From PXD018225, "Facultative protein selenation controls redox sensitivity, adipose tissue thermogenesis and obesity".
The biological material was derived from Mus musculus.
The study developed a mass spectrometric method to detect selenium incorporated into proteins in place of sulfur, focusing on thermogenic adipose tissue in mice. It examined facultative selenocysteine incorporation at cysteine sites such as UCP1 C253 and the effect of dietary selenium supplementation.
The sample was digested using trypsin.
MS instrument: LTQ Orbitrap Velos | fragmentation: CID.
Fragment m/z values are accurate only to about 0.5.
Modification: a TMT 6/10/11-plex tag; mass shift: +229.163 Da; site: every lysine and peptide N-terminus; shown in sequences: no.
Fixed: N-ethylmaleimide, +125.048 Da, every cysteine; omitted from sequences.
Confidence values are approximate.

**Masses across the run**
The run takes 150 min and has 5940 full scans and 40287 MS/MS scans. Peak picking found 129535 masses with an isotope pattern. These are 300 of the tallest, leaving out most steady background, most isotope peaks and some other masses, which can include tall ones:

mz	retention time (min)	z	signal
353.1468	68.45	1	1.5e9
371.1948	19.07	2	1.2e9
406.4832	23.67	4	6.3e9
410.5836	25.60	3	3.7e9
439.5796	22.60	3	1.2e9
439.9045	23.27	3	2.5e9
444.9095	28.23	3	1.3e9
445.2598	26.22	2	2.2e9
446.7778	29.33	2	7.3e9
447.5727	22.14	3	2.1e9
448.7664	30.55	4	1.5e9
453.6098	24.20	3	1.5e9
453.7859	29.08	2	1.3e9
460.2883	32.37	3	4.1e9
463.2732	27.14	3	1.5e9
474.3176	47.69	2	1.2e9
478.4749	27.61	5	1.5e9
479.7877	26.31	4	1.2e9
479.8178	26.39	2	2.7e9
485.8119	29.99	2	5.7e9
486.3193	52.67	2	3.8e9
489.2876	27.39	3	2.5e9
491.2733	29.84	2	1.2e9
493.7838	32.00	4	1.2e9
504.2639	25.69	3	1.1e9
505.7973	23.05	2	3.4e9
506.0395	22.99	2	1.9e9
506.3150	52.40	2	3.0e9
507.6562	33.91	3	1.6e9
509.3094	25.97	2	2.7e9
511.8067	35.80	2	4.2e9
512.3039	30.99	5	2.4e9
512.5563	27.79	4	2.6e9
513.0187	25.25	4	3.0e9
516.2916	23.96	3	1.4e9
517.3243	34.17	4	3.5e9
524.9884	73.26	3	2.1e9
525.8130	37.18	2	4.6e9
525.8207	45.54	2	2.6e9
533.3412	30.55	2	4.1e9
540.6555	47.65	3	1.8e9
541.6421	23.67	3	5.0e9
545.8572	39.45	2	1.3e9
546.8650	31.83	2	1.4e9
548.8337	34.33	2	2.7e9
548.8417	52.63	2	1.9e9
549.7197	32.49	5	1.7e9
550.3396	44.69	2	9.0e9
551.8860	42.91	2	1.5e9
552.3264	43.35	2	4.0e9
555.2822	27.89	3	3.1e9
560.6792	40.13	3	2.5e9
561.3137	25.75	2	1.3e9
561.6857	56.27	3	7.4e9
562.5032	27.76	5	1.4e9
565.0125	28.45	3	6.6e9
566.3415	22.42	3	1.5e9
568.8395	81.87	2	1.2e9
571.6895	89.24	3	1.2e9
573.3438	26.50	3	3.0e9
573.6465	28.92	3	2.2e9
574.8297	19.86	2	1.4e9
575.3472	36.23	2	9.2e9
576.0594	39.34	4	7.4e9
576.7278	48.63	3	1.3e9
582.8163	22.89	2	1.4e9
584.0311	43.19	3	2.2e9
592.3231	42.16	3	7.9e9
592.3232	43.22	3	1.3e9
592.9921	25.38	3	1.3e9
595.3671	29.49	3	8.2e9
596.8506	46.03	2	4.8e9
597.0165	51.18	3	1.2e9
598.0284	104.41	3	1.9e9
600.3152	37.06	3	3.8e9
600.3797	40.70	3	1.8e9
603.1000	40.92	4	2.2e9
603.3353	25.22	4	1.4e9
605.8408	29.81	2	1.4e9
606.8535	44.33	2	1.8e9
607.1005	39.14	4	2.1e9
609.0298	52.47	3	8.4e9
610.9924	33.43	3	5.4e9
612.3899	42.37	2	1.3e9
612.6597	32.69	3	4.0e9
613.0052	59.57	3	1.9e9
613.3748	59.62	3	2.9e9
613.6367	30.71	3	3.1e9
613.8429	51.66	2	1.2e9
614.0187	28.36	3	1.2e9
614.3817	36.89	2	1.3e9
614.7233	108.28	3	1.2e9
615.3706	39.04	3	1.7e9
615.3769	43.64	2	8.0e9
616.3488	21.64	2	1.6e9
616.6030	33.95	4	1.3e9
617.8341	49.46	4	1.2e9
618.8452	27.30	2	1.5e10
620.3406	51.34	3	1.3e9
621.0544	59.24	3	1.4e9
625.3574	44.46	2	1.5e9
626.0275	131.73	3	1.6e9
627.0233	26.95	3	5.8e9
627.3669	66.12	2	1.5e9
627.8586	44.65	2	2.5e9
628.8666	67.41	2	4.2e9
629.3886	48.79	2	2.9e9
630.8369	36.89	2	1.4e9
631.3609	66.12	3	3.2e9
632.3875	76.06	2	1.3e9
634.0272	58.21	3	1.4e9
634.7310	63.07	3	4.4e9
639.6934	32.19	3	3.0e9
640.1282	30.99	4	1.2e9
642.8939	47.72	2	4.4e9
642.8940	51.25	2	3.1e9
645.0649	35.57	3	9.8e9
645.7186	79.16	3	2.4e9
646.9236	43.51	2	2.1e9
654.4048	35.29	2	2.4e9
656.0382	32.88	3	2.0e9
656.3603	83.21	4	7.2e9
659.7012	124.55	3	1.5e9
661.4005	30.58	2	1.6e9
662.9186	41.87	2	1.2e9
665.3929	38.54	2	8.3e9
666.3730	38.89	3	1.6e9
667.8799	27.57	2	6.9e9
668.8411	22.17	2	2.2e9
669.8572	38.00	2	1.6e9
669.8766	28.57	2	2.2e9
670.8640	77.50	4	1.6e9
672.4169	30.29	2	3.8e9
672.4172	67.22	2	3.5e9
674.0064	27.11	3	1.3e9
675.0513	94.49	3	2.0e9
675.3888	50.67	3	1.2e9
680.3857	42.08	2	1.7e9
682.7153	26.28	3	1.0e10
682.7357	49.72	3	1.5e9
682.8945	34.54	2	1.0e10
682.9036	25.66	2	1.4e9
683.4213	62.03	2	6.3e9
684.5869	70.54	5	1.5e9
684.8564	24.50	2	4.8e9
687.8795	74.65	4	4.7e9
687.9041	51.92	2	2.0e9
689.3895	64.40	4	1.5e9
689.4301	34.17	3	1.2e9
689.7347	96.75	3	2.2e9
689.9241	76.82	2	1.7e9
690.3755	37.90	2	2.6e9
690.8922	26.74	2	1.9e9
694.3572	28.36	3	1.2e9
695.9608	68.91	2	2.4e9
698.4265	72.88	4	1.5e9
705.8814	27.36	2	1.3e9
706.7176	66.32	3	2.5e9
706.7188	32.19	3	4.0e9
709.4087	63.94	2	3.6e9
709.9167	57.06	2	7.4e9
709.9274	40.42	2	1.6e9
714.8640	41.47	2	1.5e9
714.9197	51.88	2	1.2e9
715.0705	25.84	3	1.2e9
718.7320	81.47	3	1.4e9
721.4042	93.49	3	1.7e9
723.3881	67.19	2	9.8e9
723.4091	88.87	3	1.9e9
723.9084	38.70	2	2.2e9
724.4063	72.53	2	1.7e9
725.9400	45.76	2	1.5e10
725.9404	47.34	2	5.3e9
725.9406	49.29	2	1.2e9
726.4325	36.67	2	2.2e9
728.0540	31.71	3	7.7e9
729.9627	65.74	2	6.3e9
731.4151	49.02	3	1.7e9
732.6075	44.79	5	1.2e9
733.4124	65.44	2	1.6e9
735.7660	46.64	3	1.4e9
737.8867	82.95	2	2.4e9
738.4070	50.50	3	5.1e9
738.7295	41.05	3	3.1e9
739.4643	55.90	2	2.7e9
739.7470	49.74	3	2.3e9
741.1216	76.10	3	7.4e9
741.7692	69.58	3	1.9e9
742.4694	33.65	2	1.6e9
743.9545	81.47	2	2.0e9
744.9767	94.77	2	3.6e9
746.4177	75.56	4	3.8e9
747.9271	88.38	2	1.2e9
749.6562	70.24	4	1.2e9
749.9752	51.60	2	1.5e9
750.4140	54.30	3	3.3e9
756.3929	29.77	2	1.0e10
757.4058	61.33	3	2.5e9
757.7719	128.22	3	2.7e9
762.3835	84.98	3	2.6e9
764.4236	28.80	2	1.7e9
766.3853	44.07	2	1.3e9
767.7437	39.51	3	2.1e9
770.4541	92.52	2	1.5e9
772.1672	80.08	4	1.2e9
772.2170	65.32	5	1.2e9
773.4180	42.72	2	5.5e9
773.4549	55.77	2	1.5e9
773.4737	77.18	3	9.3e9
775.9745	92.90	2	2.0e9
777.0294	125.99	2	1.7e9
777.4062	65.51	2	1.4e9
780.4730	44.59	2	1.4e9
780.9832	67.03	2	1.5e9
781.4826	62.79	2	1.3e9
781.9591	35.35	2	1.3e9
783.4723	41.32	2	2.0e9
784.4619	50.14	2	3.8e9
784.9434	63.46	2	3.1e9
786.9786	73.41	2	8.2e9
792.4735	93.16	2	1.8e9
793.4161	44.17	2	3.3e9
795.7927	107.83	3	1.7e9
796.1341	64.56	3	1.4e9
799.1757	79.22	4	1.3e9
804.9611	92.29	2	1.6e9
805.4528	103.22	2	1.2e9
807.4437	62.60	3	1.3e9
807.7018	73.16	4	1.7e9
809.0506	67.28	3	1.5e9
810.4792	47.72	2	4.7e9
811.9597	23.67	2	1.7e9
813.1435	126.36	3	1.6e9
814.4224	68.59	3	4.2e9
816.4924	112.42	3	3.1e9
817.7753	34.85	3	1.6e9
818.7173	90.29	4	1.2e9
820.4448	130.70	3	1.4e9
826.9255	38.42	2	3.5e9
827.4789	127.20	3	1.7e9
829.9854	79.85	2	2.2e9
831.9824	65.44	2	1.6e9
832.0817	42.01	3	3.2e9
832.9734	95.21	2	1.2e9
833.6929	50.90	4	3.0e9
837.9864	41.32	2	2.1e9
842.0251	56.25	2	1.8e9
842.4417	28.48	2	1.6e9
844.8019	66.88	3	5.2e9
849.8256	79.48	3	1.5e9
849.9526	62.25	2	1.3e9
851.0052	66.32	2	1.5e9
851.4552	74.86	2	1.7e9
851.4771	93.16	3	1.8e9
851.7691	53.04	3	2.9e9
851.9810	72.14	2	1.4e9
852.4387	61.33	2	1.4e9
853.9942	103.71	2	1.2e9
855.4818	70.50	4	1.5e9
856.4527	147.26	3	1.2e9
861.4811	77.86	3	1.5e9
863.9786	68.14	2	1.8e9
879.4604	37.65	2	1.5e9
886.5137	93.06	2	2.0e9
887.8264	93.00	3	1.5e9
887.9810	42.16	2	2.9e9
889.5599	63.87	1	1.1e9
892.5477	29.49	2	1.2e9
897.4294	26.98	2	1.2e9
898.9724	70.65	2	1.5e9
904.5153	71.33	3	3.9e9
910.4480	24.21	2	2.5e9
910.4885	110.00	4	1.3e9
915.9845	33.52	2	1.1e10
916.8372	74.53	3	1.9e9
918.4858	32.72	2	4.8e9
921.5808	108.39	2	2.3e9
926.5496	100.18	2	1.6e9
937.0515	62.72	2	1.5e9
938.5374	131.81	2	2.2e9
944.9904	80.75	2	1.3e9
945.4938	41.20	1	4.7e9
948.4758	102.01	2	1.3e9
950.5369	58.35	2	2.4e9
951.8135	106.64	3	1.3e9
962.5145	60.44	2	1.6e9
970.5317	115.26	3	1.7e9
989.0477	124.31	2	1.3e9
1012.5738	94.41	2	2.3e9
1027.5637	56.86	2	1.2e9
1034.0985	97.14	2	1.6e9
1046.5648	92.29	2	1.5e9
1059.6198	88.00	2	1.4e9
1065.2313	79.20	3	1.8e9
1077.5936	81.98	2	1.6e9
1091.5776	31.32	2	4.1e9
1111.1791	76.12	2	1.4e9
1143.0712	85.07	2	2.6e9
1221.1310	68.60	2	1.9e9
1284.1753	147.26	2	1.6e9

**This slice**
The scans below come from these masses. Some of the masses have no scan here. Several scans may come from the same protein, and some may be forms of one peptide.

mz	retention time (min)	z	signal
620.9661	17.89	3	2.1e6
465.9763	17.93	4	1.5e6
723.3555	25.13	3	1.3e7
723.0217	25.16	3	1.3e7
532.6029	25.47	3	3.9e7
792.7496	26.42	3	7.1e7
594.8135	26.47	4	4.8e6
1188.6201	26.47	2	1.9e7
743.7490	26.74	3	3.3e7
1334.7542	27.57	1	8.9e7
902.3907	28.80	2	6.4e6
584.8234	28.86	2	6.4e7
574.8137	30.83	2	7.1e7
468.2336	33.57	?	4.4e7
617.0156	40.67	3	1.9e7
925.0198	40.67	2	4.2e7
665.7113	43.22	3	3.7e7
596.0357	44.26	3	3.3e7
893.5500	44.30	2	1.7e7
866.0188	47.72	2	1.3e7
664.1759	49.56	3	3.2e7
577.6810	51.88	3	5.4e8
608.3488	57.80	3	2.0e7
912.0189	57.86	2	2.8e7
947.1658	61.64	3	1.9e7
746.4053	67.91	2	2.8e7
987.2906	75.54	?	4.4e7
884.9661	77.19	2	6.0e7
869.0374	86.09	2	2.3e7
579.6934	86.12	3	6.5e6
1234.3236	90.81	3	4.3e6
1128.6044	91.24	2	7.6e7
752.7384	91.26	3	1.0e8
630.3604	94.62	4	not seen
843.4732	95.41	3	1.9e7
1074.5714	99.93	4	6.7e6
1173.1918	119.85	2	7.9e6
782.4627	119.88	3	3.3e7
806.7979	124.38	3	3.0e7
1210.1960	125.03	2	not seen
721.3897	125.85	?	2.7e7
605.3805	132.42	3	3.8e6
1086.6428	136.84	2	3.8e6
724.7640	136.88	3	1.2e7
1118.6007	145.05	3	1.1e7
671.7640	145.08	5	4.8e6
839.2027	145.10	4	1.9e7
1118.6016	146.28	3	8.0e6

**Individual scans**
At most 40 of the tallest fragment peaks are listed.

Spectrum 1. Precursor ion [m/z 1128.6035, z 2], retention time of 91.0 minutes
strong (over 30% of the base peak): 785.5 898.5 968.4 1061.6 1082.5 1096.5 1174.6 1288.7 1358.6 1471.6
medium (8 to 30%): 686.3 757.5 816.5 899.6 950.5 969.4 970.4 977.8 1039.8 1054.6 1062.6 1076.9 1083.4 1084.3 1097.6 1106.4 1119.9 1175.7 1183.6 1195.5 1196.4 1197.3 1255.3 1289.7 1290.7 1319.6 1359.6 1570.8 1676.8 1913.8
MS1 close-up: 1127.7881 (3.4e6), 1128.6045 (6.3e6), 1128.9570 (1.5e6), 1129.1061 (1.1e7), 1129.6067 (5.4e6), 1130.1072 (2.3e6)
Rank 1: ITNQVIYLNPPIEECR
Confidence: highly likely, 90%
Fragment ions: 968.4 y7 | 1082.5 y8 | 1195.5 y9 | 1358.6 y10 | 1471.6 y11 | 1570.8 y12 | 1913.8 y15 | 686.3 b4 | 785.5 b5 | 898.5 b6 | 1061.6 b7 | 1174.6 b8 | 1288.7 b9 | 950.5 y7-18 | 1119.9 p-18^2+ | 899.6 b6 13C | 969.4 y7 13C | 1062.6 b7 13C | 1083.4 y8 13C | 1175.7 b8 13C | 1196.4 y9 13C | 1289.7 b9 13C | 1359.6 y10 13C

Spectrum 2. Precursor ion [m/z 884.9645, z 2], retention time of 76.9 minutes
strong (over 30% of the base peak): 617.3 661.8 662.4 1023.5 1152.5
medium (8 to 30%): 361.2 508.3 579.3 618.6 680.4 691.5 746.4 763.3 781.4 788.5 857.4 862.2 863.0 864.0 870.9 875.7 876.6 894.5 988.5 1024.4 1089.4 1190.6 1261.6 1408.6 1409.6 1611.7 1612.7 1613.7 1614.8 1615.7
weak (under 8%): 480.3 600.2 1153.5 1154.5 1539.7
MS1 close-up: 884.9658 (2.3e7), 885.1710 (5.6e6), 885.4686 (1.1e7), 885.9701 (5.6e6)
Rank 1: MFATTLEEPTMLR
Confidence: almost certain, 99%
Fragment ions: 617.3 y5 | 746.4 y6 | 988.5 y8 | 1089.4 y9 | 1190.6 y10 | 1261.6 y11 | 1408.6 y12 | 361.2 b1 | 508.3 b2 | 579.3 b3 | 680.4 b4 | 781.4 b5 | 894.5 b6 | 1023.5 b7 | 1152.5 b8 | 600.2 y5-17 | 857.4 y7-18 | 662.4 b4-18 | 763.3 b5-18 | 480.3 a2 | 875.7 p-18^2+ | 1024.4 b7 13C | 1153.5 b8 13C | 1409.6 y12 13C

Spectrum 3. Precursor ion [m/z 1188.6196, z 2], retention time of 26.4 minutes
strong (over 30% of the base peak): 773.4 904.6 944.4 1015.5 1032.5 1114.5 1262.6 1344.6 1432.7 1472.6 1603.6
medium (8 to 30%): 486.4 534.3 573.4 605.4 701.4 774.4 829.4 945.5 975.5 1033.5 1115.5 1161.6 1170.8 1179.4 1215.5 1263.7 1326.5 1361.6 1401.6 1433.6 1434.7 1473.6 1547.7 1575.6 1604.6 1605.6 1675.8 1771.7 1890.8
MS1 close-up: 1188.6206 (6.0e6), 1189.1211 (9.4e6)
Rank 1: NAASQQDAVTEGAMPAATGK
Confidence: almost certain, 99%
Fragment ions: 534.3 y3 | 605.4 y4 | 773.4 y6 | 904.6 y7 | 975.5 y8 | 1032.5 y9 | 1161.6 y10 | 1262.6 y11 | 1361.6 y12 | 1432.7 y13 | 1547.7 y14 | 1675.8 y15 | 1890.8 y17 | 486.4 b3 | 573.4 b4 | 701.4 b5 | 829.4 b6 | 944.4 b7 | 1015.5 b8 | 1114.5 b9 | 1215.5 b10 | 1344.6 b11 | 1401.6 b12 | 1472.6 b13 | 1603.6 b14 | 1771.7 b16 | 1326.5 b11-18 | 1179.4 p-18^2+ | 945.5 b7 13C | 1033.5 y9 13C | 1115.5 b9 13C | 1263.7 y11 13C | 1433.6 y13 13C | 1473.6 b13 13C | 1604.6 b14 13C

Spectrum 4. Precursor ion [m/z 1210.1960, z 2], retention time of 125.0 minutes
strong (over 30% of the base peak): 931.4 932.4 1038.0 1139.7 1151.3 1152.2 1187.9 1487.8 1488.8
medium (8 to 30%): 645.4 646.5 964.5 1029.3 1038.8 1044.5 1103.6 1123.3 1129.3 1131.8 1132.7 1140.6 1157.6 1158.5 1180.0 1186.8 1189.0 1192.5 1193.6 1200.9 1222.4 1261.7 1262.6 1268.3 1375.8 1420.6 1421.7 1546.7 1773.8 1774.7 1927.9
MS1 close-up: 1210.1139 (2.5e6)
Rank 1: DFPLNDLLSATELDKIR with an M+1 precursor
Confidence: highly likely, 90%
Fragment ions: 645.4 y3 | 1103.6 y7 | 1261.7 y9 | 1487.8 y11 | 964.5 y15^2+ | 1038.0 y16^2+ | 931.4 b6 | 1044.5 b7 | 1157.6 b8 | 1773.8 b14 | 1200.9 p-18^2+ | 646.5 y3 13C

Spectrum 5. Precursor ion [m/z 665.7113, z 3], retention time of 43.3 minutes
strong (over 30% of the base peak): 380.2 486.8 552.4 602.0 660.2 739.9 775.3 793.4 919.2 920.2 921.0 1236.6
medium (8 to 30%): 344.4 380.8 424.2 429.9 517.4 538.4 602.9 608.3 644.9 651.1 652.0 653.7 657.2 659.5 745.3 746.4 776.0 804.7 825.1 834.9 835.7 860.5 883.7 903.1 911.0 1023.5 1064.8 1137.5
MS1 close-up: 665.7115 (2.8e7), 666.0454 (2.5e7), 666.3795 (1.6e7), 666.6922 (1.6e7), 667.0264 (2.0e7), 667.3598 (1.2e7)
Rank 1: GKDVNMVEFAVATR
Confidence: almost certain, 99%
Fragment ions: 517.4 y5 | 793.4 y7 | 1023.5 y9 | 1137.5 y10 | 1236.6 y11 | 380.2 b3^2+ | 429.9 b4^2+ | 486.8 b5^2+ | 552.4 b6^2+ | 602.0 b7^2+ | 739.9 b9^2+ | 775.3 b10^2+ | 825.1 b11^2+ | 860.5 b12^2+ | 911.0 b13^2+

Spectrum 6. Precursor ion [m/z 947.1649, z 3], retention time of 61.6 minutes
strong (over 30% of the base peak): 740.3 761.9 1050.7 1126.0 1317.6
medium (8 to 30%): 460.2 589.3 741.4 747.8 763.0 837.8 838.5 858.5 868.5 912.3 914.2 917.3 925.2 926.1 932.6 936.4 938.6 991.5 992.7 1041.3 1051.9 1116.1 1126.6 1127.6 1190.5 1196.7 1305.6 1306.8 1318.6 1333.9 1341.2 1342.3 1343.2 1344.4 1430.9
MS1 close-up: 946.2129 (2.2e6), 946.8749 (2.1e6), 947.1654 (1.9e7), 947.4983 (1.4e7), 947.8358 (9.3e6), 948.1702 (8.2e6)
Rank 1: SMYEPGSALKPFGGTPGDELATR
Confidence: highly likely, 90%
Fragment ions: 460.2 y4 | 589.3 y5 | 858.5 y8 | 1317.6 y13 | 837.8 y14^2+ | 1050.7 y19^2+ | 1196.7 y21^2+ | 740.3 b4 | 761.9 b10^2+ | 991.5 b15^2+ | 1126.0 b18^2+ | 1190.5 b19^2+ | 741.4 b4 13C | 1318.6 y13 13C

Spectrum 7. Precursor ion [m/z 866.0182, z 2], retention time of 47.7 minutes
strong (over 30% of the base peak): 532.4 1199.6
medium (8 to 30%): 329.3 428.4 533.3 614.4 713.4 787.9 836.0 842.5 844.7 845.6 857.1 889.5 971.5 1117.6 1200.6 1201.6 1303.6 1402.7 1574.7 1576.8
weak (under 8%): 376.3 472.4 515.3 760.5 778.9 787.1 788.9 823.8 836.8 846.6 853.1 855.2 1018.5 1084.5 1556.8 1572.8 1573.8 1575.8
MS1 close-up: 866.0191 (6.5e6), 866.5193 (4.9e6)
Rank 1: VVWVEELDKR
Confidence: more likely than not, 65%
Lower-ranked matches: VVWVEEIDKR [less likely, 35%]
Mass alone cannot separate the I and L versions.
Fragment ions, taking the likeliest candidate: 532.4 y2 | 760.5 y4 | 889.5 y5 | 1018.5 y6 | 1117.6 y7 | 1303.6 y8 | 1402.7 y9 | 329.3 b1 | 428.4 b2 | 614.4 b3 | 713.4 b4 | 842.5 b5 | 971.5 b6 | 1084.5 b7 | 1199.6 b8 | 1556.8 b9 | 778.9 b9^2+ | 515.3 y2-17 | 857.1 p-18^2+ | 533.3 y2 13C | 1200.6 b8 13C

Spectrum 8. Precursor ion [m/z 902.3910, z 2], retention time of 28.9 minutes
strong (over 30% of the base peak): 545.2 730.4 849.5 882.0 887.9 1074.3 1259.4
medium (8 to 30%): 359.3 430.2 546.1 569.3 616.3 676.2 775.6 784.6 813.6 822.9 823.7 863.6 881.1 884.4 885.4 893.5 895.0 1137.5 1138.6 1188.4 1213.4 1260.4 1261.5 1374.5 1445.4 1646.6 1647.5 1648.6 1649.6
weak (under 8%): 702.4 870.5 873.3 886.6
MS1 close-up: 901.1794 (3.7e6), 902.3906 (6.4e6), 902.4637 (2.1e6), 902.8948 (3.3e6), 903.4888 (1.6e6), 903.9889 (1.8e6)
Rank 1: EADANPSCAGMCR
Confidence: almost certain, 99%
Fragment ions: 1074.3 y8 | 1188.4 y9 | 1259.4 y10 | 1374.5 y11 | 1445.4 y12 | 359.3 b1 | 430.2 b2 | 545.2 b3 | 616.3 b4 | 730.4 b5 | 1213.4 b9 | 873.3 y6-17 | 702.4 a5 | 893.5 p-18^2+ | 546.1 b3 13C | 1260.4 y10 13C

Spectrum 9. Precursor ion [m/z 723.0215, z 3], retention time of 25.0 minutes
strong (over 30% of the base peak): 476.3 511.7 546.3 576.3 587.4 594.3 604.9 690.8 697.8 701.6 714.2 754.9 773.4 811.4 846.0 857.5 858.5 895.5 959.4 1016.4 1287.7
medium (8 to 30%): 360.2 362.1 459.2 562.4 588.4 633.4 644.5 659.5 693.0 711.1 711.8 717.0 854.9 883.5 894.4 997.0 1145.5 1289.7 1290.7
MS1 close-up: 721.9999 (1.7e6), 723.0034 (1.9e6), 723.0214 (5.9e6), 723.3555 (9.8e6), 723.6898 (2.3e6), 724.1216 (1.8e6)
Rank 1: LNHECAEGGENLSVGQR
Confidence: almost certain, 99%
Fragment ions: 360.2 y3 | 459.2 y4 | 546.3 y5 | 659.5 y6 | 773.4 y7 | 959.4 y9 | 1016.4 y10 | 1145.5 y11 | 594.3 b3 | 362.1 b4^2+ | 476.3 b5^2+ | 511.7 b6^2+ | 604.9 b8^2+ | 633.4 b9^2+ | 697.8 b10^2+ | 754.9 b11^2+ | 811.4 b12^2+ | 854.9 b13^2+ | 997.0 b16^2+ | 846.0 b13-18^2+ | 895.5 b14-18^2+ | 576.3 b7^2+ or b3-18 | 717.0 p-18^3+

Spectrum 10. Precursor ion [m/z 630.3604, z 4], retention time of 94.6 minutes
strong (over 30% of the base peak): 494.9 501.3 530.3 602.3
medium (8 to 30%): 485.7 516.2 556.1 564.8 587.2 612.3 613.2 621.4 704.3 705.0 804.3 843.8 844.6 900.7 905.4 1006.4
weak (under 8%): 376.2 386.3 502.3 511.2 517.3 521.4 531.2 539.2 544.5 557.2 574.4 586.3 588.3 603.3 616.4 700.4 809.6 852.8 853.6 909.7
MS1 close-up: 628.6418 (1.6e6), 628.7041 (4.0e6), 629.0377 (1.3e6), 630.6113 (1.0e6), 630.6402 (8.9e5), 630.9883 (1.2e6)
Rank 1: KMDEQGFLPISLIAGFHR with an M+1 precursor
Confidence: highly likely, 85%
Fragment ions: 516.2 y4 | 587.2 y5 | 556.1 y10^2+ | 612.3 y11^2+ | 574.4 b6^2+ | 704.3 b8^2+ | 809.6 b10^2+ | 909.7 b12^2+ | 843.8 b11-18^2+ | 517.3 y4 13C | 588.3 y5 13C

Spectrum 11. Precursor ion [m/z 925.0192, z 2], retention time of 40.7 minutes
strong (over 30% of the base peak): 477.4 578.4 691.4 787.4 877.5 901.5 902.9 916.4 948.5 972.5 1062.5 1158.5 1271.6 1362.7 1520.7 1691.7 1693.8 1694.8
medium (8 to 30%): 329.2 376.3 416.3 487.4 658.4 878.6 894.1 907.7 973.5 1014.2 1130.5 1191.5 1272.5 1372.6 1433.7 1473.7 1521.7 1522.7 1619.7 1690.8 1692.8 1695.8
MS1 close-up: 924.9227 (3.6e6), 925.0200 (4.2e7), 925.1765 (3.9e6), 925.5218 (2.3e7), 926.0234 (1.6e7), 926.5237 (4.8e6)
Rank 1: VSAGNENAWLTTK
Confidence: almost certain, 99%
Fragment ions: 376.3 y1 | 477.4 y2 | 578.4 y3 | 691.4 y4 | 877.5 y5 | 948.5 y6 | 1062.5 y7 | 1191.5 y8 | 1362.7 y10 | 1433.7 y11 | 1520.7 y12 | 329.2 b1 | 416.3 b2 | 487.4 b3 | 658.4 b5 | 787.4 b6 | 901.5 b7 | 972.5 b8 | 1158.5 b9 | 1271.6 b10 | 1372.6 b11 | 1473.7 b12 | 1130.5 a9 | 916.4 p-18^2+ | 878.6 y5 13C | 973.5 b8 13C | 1272.5 b10 13C | 1521.7 y12 13C

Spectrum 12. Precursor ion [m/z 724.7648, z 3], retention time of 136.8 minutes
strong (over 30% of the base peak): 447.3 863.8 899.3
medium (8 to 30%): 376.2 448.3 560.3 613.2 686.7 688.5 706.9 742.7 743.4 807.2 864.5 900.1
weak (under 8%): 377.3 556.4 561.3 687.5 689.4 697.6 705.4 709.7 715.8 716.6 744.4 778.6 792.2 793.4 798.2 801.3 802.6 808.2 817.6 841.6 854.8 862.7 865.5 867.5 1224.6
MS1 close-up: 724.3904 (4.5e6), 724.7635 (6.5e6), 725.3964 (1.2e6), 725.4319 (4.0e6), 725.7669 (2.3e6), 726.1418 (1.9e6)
Rank 1: DLPALQDELFLQLAK
Confidence: highly likely, 90%
Fragment ions: 376.2 y1 | 447.3 y2 | 560.3 y3 | 688.5 y4 | 867.5 b6 | 556.4 b8^2+ | 1224.6 b9 | 613.2 b9^2+ | 686.7 b10^2+ | 742.7 b11^2+ | 807.2 b12^2+ | 863.8 b13^2+ | 899.3 b14^2+ | 377.3 y1 13C | 448.3 y2 13C | 561.3 y3 13C

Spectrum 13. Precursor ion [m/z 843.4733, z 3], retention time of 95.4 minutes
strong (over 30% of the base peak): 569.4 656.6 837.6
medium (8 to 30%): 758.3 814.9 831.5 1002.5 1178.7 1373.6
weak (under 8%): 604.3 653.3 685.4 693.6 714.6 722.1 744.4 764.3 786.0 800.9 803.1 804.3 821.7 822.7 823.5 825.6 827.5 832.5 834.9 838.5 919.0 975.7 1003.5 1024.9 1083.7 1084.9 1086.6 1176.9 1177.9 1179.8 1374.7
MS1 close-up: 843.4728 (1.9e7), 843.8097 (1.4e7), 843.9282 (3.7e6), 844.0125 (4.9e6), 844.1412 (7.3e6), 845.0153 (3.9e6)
Rank 1: QVTPDGESDEVGVIPSKRR with an M+1 precursor
Confidence: about even, 55%
Lower-ranked matches: M(ox)AAAAGRLLWSSVARHASAISR with an M+1 precursor [less likely, 10%]
The evidence is split between these peptides.
Fragment ions, taking the likeliest candidate: 827.5 b6 | 758.3 y4-17 | 837.6 p-18^3+

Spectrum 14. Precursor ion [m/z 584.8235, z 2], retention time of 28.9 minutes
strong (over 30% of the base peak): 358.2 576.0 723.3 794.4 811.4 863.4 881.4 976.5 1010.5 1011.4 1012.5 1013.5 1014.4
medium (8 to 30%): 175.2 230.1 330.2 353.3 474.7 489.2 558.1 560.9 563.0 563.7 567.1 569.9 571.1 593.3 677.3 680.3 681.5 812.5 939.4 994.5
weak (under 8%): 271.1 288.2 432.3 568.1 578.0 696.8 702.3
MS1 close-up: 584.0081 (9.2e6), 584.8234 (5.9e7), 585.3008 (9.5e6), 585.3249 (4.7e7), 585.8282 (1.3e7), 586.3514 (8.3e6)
Rank 1: QMSFASIR
Confidence: almost certain, 99%
Fragment ions: 175.2 y1 | 288.2 y2 | 593.3 y5 | 680.3 y6 | 811.4 y7 | 358.2 b1 | 489.2 b2 | 723.3 b4 | 794.4 b5 | 881.4 b6 | 994.5 b7 | 271.1 y2-17 | 863.4 b6-18 | 976.5 b7-18 | 330.2 a1 | 576.0 p-18^2+ | 812.5 y7 13C

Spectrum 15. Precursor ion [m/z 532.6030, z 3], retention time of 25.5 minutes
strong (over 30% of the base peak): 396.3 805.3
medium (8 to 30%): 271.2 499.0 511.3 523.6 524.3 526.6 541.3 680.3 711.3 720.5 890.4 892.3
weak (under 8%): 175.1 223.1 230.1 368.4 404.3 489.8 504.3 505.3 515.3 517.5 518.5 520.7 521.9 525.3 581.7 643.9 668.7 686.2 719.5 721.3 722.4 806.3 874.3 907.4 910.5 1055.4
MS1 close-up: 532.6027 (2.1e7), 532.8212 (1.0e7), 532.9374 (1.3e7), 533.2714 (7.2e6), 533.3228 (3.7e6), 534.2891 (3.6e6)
Rank 1: MTCDSYPIRR
Confidence: almost certain, 99%
Fragment ions: 175.1 y1 | 541.3 y4 | 271.2 y4^2+ | 396.3 y6^2+ | 805.3 b4 | 892.3 b5 | 1055.4 b6 | 711.3 b9^2+ | 524.3 y4-17 | 874.3 b5-18 | 526.6 p-18^3+ | 525.3 y4-17 13C | 806.3 b4 13C

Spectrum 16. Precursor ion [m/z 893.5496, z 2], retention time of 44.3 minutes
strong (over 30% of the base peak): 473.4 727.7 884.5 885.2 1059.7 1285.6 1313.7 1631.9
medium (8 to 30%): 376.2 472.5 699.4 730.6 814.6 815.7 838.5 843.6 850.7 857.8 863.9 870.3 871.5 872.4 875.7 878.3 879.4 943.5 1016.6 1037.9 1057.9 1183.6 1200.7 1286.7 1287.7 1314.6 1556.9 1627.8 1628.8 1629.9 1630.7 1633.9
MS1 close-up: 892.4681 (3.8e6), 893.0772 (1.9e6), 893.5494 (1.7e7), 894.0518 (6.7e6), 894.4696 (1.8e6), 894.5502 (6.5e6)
Rank 1: LRVESELGSLPK
Confidence: almost certain, 99%
Fragment ions: 376.2 y1 | 473.4 y2 | 730.6 y5 | 843.6 y6 | 1059.7 y8 | 1287.7 y10 | 727.7 b4 | 814.6 b5 | 943.5 b6 | 472.5 b6^2+ | 1200.7 b9 | 1313.7 b10 | 1183.6 b9-17 | 699.4 a4 | 884.5 p-18^2+ | 1314.6 b10 13C

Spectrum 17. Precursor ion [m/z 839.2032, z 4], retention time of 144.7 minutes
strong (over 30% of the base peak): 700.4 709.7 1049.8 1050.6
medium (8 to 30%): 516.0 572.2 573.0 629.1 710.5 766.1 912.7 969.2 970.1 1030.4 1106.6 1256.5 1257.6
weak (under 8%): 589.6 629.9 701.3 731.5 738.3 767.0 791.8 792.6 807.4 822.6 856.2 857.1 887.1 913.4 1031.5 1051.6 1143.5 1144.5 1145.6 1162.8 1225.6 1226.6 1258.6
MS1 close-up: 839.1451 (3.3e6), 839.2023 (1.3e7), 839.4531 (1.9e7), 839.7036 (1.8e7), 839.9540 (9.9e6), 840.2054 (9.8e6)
Rank 1: AVMEACALLPDLEILPSGDRTEIGEK
Confidence: highly likely, 90%
Fragment ions: 709.7 y11^2+ | 766.1 y12^2+ | 822.6 y13^2+ | 887.1 y14^2+ | 1049.8 y17^2+ | 700.4 y17^3+ | 1106.6 y18^2+ | 1162.8 y19^2+ | 731.5 b5 | 1030.4 b7 | 516.0 b7^2+ | 1143.5 b8 | 572.2 b8^2+ | 1256.5 b9 | 629.1 b9^2+ | 912.7 b14^2+ | 969.2 b15^2+ | 1031.5 b7 13C | 1144.5 b8 13C

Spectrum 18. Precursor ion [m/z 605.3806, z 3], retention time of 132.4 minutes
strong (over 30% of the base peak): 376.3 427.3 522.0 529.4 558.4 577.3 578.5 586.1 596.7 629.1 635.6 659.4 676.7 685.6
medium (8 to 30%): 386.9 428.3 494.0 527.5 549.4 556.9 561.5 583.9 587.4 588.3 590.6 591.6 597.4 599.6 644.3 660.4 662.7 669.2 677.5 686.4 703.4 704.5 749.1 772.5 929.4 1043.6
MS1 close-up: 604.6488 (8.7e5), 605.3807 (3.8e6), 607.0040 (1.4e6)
Rank 1: VNFLPEIITLS(-h2o)K
Confidence: highly likely, 90%
Fragment ions: 376.3 y1 | 558.4 y3 | 659.4 y4 | 772.5 y5 | 386.9 y5^2+ | 703.4 b4 | 929.4 b6 | 522.0 b7^2+ | 629.1 b9^2+ | 685.6 b10^2+ | 686.4 b4-17 or y10^2+ | 599.6 p-18^3+ | 660.4 y4 13C | 704.5 b4 13C

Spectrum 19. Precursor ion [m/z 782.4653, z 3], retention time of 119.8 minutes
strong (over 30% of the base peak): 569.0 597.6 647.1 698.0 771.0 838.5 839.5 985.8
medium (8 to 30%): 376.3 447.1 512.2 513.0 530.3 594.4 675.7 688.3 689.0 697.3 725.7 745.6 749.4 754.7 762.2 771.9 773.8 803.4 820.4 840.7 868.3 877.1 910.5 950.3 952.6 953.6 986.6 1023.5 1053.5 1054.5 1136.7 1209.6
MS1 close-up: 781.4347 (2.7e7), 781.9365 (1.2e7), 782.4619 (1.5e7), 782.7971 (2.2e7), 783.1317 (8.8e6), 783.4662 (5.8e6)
Rank 1: TQAPPSVILGVTNPFFAK
Confidence: almost certain, 99%
Fragment ions: 376.3 y1 | 594.4 y3 | 838.5 y5 | 952.6 y6 | 1053.5 y7 | 1209.6 y9 | 530.3 b3 | 910.5 b7 | 1023.5 b8 | 1136.7 b9 | 569.0 b9^2+ | 597.6 b10^2+ | 647.1 b11^2+ | 697.3 b12^2+ | 754.7 b13^2+ | 950.3 b16^2+ | 985.8 b17^2+ | 820.4 y5-18 | 688.3 b12-18^2+ | 745.6 b13-18^2+ | 839.5 y5 13C | 953.6 y6 13C | 1054.5 y7 13C

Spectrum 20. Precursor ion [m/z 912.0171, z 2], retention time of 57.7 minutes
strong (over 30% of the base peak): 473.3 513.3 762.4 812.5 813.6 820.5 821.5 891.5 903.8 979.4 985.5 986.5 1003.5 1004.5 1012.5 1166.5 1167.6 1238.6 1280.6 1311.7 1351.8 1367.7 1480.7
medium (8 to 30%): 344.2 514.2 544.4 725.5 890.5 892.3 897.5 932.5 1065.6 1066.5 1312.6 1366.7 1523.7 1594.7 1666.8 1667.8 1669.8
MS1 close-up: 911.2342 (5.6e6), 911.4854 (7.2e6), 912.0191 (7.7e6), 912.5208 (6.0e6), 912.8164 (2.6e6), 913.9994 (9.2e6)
Rank 1: NLSLTSSAPPLPSPGR
Confidence: almost certain, 99%
Fragment ions: 513.3 y5 | 820.5 y8 | 891.5 y9 | 1065.6 y11 | 1166.5 y12 | 1366.7 y14 | 344.2 b1 | 544.4 b3 | 932.5 b7 | 1003.5 b8 | 985.5 b8-18 | 986.5 b8-17 | 514.2 y5 13C

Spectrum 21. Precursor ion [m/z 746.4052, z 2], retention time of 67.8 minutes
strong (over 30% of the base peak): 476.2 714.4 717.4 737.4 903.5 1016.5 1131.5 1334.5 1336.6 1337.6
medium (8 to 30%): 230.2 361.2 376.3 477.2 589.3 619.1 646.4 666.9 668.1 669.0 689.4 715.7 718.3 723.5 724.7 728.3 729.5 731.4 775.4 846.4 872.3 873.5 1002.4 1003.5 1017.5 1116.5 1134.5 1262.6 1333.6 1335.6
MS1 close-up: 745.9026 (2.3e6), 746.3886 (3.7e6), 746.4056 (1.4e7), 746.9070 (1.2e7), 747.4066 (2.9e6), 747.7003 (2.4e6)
Rank 1: MDLGECLK
Confidence: almost certain, 99%
Fragment ions: 376.3 y1 | 717.4 y3 | 846.4 y4 | 903.5 y5 | 1016.5 y6 | 1131.5 y7 | 361.2 b1 | 476.2 b2 | 589.3 b3 | 646.4 b4 | 775.4 b5 | 1003.5 b6 | 1116.5 b7 | 737.4 p-18^2+ | 477.2 b2 13C | 718.3 y3 13C | 1017.5 y6 13C

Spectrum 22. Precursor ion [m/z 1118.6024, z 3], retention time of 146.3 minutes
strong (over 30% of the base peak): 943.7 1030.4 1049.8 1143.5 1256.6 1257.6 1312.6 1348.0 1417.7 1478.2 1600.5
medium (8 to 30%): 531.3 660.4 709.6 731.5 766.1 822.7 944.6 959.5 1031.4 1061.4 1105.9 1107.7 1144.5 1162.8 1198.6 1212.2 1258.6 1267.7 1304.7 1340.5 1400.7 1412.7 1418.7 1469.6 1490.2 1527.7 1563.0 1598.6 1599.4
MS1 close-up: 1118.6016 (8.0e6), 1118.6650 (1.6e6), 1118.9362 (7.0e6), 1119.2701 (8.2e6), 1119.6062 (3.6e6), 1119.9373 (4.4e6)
Same neutral mass as scan 17, at another charge, but 2 min later. The peaks in common include scan 17's b7, b8, b9, y12^2+, y13^2+, y17^2+ and y19^2+.
Rank 1: AVMEACALLPDLEILPSGDRTEIGEK
Confidence: almost certain, 99%
Fragment ions: 1417.7 y11 | 766.1 y12^2+ | 822.7 y13^2+ | 943.7 y15^2+ | 1049.8 y17^2+ | 1105.9 y18^2+ | 1162.8 y19^2+ | 1198.6 y20^2+ | 1312.6 y21^2+ | 1348.0 y22^2+ | 1412.7 y23^2+ | 1478.2 y24^2+ | 1527.7 y25^2+ | 531.3 b3 | 660.4 b4 | 959.5 b6 | 1030.4 b7 | 1143.5 b8 | 1256.6 b9 | 1340.5 b22^2+ | 1490.2 b25^2+ | 1400.7 y11-17 | 1061.4 b17^2+ or y7 | 1031.4 b7 13C | 1144.5 b8 13C | 1257.6 b9 13C | 1418.7 y11 13C

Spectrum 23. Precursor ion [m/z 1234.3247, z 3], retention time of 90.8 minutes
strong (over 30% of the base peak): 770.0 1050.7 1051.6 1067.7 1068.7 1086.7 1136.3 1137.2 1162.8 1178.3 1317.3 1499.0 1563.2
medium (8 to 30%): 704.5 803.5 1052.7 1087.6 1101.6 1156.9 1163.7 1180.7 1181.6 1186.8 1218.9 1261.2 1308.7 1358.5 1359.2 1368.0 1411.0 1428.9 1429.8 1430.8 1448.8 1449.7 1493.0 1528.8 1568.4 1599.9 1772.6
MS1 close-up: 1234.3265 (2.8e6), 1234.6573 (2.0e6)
Rank 1: SRQELEQHSVDTASTSDAVTFITYVQSLK with an M+2 precursor
Confidence: more likely than not, 65%
Lower-ranked matches: SRQELEQ(deam)HSVDTASTSDAVTFITYVQSLK with an M+1 precursor [less likely, 10%]; SRQ(deam)ELEQHSVDTASTSDAVTFITYVQSLK with an M+1 precursor [less likely, 10%]
The 1 Da shift has two readings: isotope or deamidation.
Fragment ions, taking the likeliest candidate: 704.5 y4 | 803.5 y5 | 1067.7 y7 | 1180.7 y8 | 770.0 b11^2+ | 1086.7 b18^2+ | 1136.3 b19^2+ | 1186.8 b20^2+ | 1448.8 b24^2+ | 1358.5 b23-18^2+ | 1050.7 b17^2+ or y7-17 | 1428.9 y10 or y24^2+ | 1068.7 y7 13C | 1181.6 y8 13C

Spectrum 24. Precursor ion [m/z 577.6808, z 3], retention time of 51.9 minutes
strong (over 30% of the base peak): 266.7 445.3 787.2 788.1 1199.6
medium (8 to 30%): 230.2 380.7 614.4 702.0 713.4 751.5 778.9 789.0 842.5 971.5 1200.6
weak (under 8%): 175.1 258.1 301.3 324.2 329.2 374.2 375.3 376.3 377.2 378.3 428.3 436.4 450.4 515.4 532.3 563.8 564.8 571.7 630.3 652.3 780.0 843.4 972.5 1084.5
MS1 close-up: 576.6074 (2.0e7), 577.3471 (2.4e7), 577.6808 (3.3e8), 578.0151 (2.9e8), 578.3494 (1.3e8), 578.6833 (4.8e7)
Rank 1: VVWVEELDKR
Confidence: more likely than not, 65%
Lower-ranked matches: VVWVEEIDKR [less likely, 35%]
Mass alone cannot separate the I and L versions.
Fragment ions, taking the likeliest candidate: 175.1 y1 | 532.3 y2 | 266.7 y2^2+ | 324.2 y3^2+ | 380.7 y4^2+ | 445.3 y5^2+ | 652.3 y8^2+ | 702.0 y9^2+ | 329.2 b1 | 428.3 b2 | 614.4 b3 | 713.4 b4 | 842.5 b5 | 971.5 b6 | 1084.5 b7 | 1199.6 b8 | 778.9 b9^2+ | 515.4 y2-17 | 630.3 y3-17 | 436.4 y5-18^2+ | 301.3 a1 | 571.7 p-18^3+ | 843.4 b5 13C | 972.5 b6 13C | 1200.6 b8 13C

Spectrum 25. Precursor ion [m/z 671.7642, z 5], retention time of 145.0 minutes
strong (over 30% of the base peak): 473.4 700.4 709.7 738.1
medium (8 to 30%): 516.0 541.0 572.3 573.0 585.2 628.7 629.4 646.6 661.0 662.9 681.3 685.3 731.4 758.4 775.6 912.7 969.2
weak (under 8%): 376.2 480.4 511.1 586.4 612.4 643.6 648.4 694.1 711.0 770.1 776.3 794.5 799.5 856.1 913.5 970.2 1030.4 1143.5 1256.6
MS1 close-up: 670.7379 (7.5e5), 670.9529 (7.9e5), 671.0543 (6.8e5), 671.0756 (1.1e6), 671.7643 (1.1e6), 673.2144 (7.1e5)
Rank 1: AVMEACALLPDLEILPSGDRTEIGEK with an M+1 precursor
Confidence: highly likely, 90%
Fragment ions: 376.2 y1 | 661.0 y10^2+ | 709.7 y11^2+ | 700.4 y17^3+ | 738.1 y18^3+ | 775.6 y19^3+ | 731.4 b5 | 1030.4 b7 | 516.0 b7^2+ | 1143.5 b8 | 572.3 b8^2+ | 1256.6 b9 | 856.1 b13^2+ | 912.7 b14^2+ | 969.2 b15^2+

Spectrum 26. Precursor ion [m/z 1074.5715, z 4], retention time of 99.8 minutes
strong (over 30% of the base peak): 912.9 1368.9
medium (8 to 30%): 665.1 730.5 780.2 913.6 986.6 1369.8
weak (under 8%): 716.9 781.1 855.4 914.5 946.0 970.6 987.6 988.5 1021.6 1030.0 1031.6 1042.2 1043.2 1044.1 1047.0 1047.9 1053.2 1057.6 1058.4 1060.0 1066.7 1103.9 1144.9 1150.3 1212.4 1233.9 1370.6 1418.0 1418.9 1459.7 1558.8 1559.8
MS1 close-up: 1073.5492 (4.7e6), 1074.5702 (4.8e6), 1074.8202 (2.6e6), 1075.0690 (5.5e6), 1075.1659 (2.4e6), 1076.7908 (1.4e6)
Rank 1: IQDVGLMPMGGMVPGPVSAAAPASEAAEEEDVPKQK with an M+1 precursor
Confidence: about even, 60%
Fragment ions: 1057.6 y5 | 1559.8 y9 | 1150.3 y18^2+ | 1368.9 y23^2+ | 912.9 y23^3+ | 855.4 b6 | 986.6 b7 | 665.1 b11^2+ | 1459.7 b12 | 730.5 b12^2+ | 1558.8 b13 | 780.2 b13^2+ or y9^2+ | 987.6 b7 13C | 1058.4 y5 13C

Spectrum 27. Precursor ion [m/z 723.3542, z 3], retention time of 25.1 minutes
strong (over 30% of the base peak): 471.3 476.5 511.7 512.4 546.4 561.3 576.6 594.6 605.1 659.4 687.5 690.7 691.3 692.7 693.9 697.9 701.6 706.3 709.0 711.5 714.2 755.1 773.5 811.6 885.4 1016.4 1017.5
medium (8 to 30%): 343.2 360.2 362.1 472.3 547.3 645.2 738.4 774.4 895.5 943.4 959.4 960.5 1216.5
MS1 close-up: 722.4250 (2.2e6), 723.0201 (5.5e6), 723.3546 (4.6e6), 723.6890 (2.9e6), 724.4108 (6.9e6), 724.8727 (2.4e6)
Rank 1: LNHECAEGGENLSVGQR with an M+1 precursor
Confidence: almost certain, 98%
Fragment ions: 360.2 y3 | 546.4 y5 | 659.4 y6 | 773.5 y7 | 959.4 y9 | 1016.4 y10 | 1216.5 y12 | 362.1 b4^2+ | 476.5 b5^2+ | 511.7 b6^2+ | 576.6 b7^2+ | 605.1 b8^2+ | 697.9 b10^2+ | 755.1 b11^2+ | 811.6 b12^2+ | 895.5 b14-18^2+ | 343.2 b1 or y3-17 | 774.4 y7 13C | 1017.5 y10 13C

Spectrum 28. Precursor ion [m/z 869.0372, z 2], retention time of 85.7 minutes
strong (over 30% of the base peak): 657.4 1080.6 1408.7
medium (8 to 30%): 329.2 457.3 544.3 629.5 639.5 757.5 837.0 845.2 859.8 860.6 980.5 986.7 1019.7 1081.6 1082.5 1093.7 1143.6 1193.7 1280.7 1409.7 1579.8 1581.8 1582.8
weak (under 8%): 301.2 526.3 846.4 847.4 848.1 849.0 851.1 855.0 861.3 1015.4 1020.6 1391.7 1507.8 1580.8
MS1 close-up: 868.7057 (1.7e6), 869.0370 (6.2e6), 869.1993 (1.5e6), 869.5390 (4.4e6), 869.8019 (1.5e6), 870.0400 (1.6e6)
Rank 1: VQSLPLLLNQAGVR
Confidence: highly likely, 90%
Fragment ions: 757.5 y7 | 1080.6 y10 | 1193.7 y11 | 1280.7 y12 | 1408.7 y13 | 329.2 b1 | 457.3 b2 | 544.3 b3 | 657.4 b4 | 980.5 b7 | 1093.7 b8 | 1391.7 y13-17 | 526.3 b3-18 | 639.5 b4-18 | 301.2 a1 | 629.5 a4 | 859.8 p-18^2+ | 1081.6 y10 13C | 1409.7 y13 13C

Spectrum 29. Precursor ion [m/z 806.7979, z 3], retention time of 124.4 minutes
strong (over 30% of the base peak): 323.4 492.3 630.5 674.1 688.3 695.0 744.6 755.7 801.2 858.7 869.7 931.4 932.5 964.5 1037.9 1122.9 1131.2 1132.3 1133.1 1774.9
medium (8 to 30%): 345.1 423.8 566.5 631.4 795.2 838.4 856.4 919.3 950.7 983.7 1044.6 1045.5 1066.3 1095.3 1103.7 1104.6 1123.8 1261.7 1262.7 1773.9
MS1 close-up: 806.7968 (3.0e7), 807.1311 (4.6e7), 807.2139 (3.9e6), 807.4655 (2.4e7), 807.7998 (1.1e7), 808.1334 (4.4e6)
Rank 1: DFPLNDLLSATELDKIR
Confidence: almost certain, 99%
Fragment ions: 323.4 y3^2+ | 1103.7 y7 | 1261.7 y9 | 688.3 y10^2+ | 744.6 y11^2+ | 858.7 y13^2+ | 964.5 y15^2+ | 1037.9 y16^2+ | 345.1 b1 | 492.3 b2 | 931.4 b6 | 1044.6 b7 | 1773.9 b14 | 1066.3 b15^2+ | 1122.9 b16^2+ | 856.4 y5-17 | 1045.5 b7 13C | 1262.7 y9 13C

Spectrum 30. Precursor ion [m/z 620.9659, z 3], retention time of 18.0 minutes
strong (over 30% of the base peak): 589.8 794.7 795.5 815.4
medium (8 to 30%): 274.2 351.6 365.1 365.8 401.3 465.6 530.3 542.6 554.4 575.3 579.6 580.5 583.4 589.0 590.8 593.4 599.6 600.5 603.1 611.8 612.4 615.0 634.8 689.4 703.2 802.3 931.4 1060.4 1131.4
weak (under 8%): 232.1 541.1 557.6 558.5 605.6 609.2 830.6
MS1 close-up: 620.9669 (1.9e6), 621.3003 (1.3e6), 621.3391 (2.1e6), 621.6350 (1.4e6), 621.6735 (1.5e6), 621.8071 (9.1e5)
Rank 1: TVYHAEEVQCDGR
Confidence: almost certain, 99%
Fragment ions: 232.1 y2 | 703.2 y5 | 802.3 y6 | 931.4 y7 | 1060.4 y8 | 1131.4 y9 | 593.4 b3 | 365.8 b4^2+ | 401.3 b5^2+ | 465.6 b6^2+ | 530.3 b7^2+ | 579.6 b8^2+ | 815.4 b11^2+ | 575.3 y4 or b3-18 | 634.8 y10^2+ or b9-18^2+ | 615.0 p-18^3+

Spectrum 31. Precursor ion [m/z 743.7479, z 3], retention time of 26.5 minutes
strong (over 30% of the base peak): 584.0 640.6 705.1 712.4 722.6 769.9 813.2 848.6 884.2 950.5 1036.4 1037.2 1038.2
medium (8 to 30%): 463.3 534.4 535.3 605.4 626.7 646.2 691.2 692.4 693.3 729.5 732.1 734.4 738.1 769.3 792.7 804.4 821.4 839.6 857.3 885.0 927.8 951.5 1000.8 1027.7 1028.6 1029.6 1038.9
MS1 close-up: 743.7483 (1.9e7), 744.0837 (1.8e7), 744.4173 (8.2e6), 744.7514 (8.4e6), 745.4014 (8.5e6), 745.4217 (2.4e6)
Rank 1: TGEEKYIEESAASK
Confidence: almost certain, 99%
Fragment ions: 463.3 y2 | 534.4 y3 | 605.4 y4 | 692.4 y5 | 821.4 y6 | 950.5 y7 | 792.7 y10^2+ | 857.3 y11^2+ | 646.2 b4 | 584.0 b6^2+ | 640.6 b7^2+ | 705.1 b8^2+ | 769.3 b9^2+ | 813.2 b10^2+ | 848.6 b11^2+ | 884.2 b12^2+ | 927.8 b13^2+ | 839.6 b11-18^2+ | 738.1 p-18^3+ | 535.3 y3 13C | 693.3 y5 13C | 951.5 y7 13C

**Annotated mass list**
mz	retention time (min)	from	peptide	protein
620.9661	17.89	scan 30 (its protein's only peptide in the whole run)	TVYHAEEVQCDGR	Csrp2 (rests on one peptide)
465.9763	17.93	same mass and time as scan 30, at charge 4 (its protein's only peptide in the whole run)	TVYHAEEVQCDGR	Csrp2 (rests on one peptide)
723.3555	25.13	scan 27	LNHECAEGGENLSVGQR with an M+1 precursor	Abcc1
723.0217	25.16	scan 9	LNHECAEGGENLSVGQR	Abcc1
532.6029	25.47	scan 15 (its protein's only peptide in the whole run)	MTCDSYPIRR	Zc3hav1 (rests on one peptide)
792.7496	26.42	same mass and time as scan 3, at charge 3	NAASQQDAVTEGAMPAATGK	Mybbp1a
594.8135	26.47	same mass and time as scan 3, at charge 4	NAASQQDAVTEGAMPAATGK	Mybbp1a
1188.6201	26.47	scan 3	NAASQQDAVTEGAMPAATGK	Mybbp1a
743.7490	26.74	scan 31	TGEEKYIEESAASK	Letm1
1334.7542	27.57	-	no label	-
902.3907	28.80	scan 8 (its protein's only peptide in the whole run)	EADANPSCAGMCR	Nup85 (rests on one peptide)
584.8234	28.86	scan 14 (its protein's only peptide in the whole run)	QMSFASIR	Ucp3 (rests on one peptide)
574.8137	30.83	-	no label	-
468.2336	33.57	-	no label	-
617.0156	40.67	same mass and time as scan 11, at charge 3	VSAGNENAWLTTK	Tut7
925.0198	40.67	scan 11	VSAGNENAWLTTK	Tut7
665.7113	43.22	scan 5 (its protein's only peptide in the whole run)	GKDVNMVEFAVATR	Mxra8 (rests on one peptide)
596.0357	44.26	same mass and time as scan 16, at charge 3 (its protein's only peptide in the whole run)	LRVESELGSLPK	Pxmp2 (rests on one peptide)
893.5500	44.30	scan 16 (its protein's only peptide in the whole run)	LRVESELGSLPK	Pxmp2 (rests on one peptide)
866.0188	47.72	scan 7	VVWVEELDKR (I or L uncertain)	Ddx3y (or a close relative)
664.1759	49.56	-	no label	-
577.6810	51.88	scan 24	VVWVEELDKR (I or L uncertain)	Ddx3y (or a close relative)
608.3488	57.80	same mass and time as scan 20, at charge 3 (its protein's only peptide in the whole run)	NLSLTSSAPPLPSPGR	Wipf1 (rests on one peptide)
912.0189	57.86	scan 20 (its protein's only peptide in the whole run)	NLSLTSSAPPLPSPGR	Wipf1 (rests on one peptide)
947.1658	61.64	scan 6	SMYEPGSALKPFGGTPGDELATR	Git1
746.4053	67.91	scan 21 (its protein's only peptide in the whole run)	MDLGECLK	Luc7l2 (rests on one peptide)
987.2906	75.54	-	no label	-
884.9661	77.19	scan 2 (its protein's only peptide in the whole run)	MFATTLEEPTMLR	Nckap1l (rests on one peptide)
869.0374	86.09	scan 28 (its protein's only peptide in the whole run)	VQSLPLLLNQAGVR	Sgsh (rests on one peptide)
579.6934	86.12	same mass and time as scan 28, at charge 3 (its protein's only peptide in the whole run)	VQSLPLLLNQAGVR	Sgsh (rests on one peptide)
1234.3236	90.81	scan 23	SRQELEQHSVDTASTSDAVTFITYVQSLK with an M+2 precursor (uncertain)	Dync1h1
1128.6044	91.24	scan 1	ITNQVIYLNPPIEECR	Dync1h1
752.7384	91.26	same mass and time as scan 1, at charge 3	ITNQVIYLNPPIEECR	Dync1h1
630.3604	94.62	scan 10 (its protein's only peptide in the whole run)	KMDEQGFLPISLIAGFHR with an M+1 precursor	Larp1b (rests on one peptide)
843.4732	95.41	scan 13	QVTPDGESDEVGVIPSKRR with an M+1 precursor (uncertain)	Dlg1 (or a close relative), if the peptide is right
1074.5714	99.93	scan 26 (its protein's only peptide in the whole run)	IQDVGLMPMGGMVPGPVSAAAPASEAAEEEDVPKQK with an M+1 precursor (uncertain)	Mrpl12, if the peptide is right (rests on one peptide)
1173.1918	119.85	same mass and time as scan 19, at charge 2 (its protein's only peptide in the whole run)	TQAPPSVILGVTNPFFAK	Dennd6a (rests on one peptide)
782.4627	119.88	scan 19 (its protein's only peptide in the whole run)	TQAPPSVILGVTNPFFAK	Dennd6a (rests on one peptide)
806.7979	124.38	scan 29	DFPLNDLLSATELDKIR	Dync1h1
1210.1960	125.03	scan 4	DFPLNDLLSATELDKIR with an M+1 precursor	Dync1h1
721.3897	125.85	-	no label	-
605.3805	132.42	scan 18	VNFLPEIITLS(-h2o)K	Dync1h1
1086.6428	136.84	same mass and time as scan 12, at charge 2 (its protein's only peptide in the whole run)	DLPALQDELFLQLAK	Plekhh3 (rests on one peptide)
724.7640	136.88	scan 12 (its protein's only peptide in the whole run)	DLPALQDELFLQLAK	Plekhh3 (rests on one peptide)
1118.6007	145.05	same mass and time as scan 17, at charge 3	AVMEACALLPDLEILPSGDRTEIGEK	Abcc1
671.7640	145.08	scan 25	AVMEACALLPDLEILPSGDRTEIGEK with an M+1 precursor	Abcc1
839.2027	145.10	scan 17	AVMEACALLPDLEILPSGDRTEIGEK	Abcc1
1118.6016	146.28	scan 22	AVMEACALLPDLEILPSGDRTEIGEK	Abcc1

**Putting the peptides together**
- Scans 1, 4, 18, 23 and 29: 4 peptides of Cytoplasmic dynein 1 heavy chain 1 (Dync1h1, Q9JHU4). These scans cover residues 336-352, 735-746, 962-977 and 1147-1175 of its 4644 residues.
- Scans 9, 17, 22, 25 and 27: 2 peptides of Multidrug resistance-associated protein 1 (Abcc1, O35379). These scans cover residues 739-764 and 1416-1432 of its 1528 residues.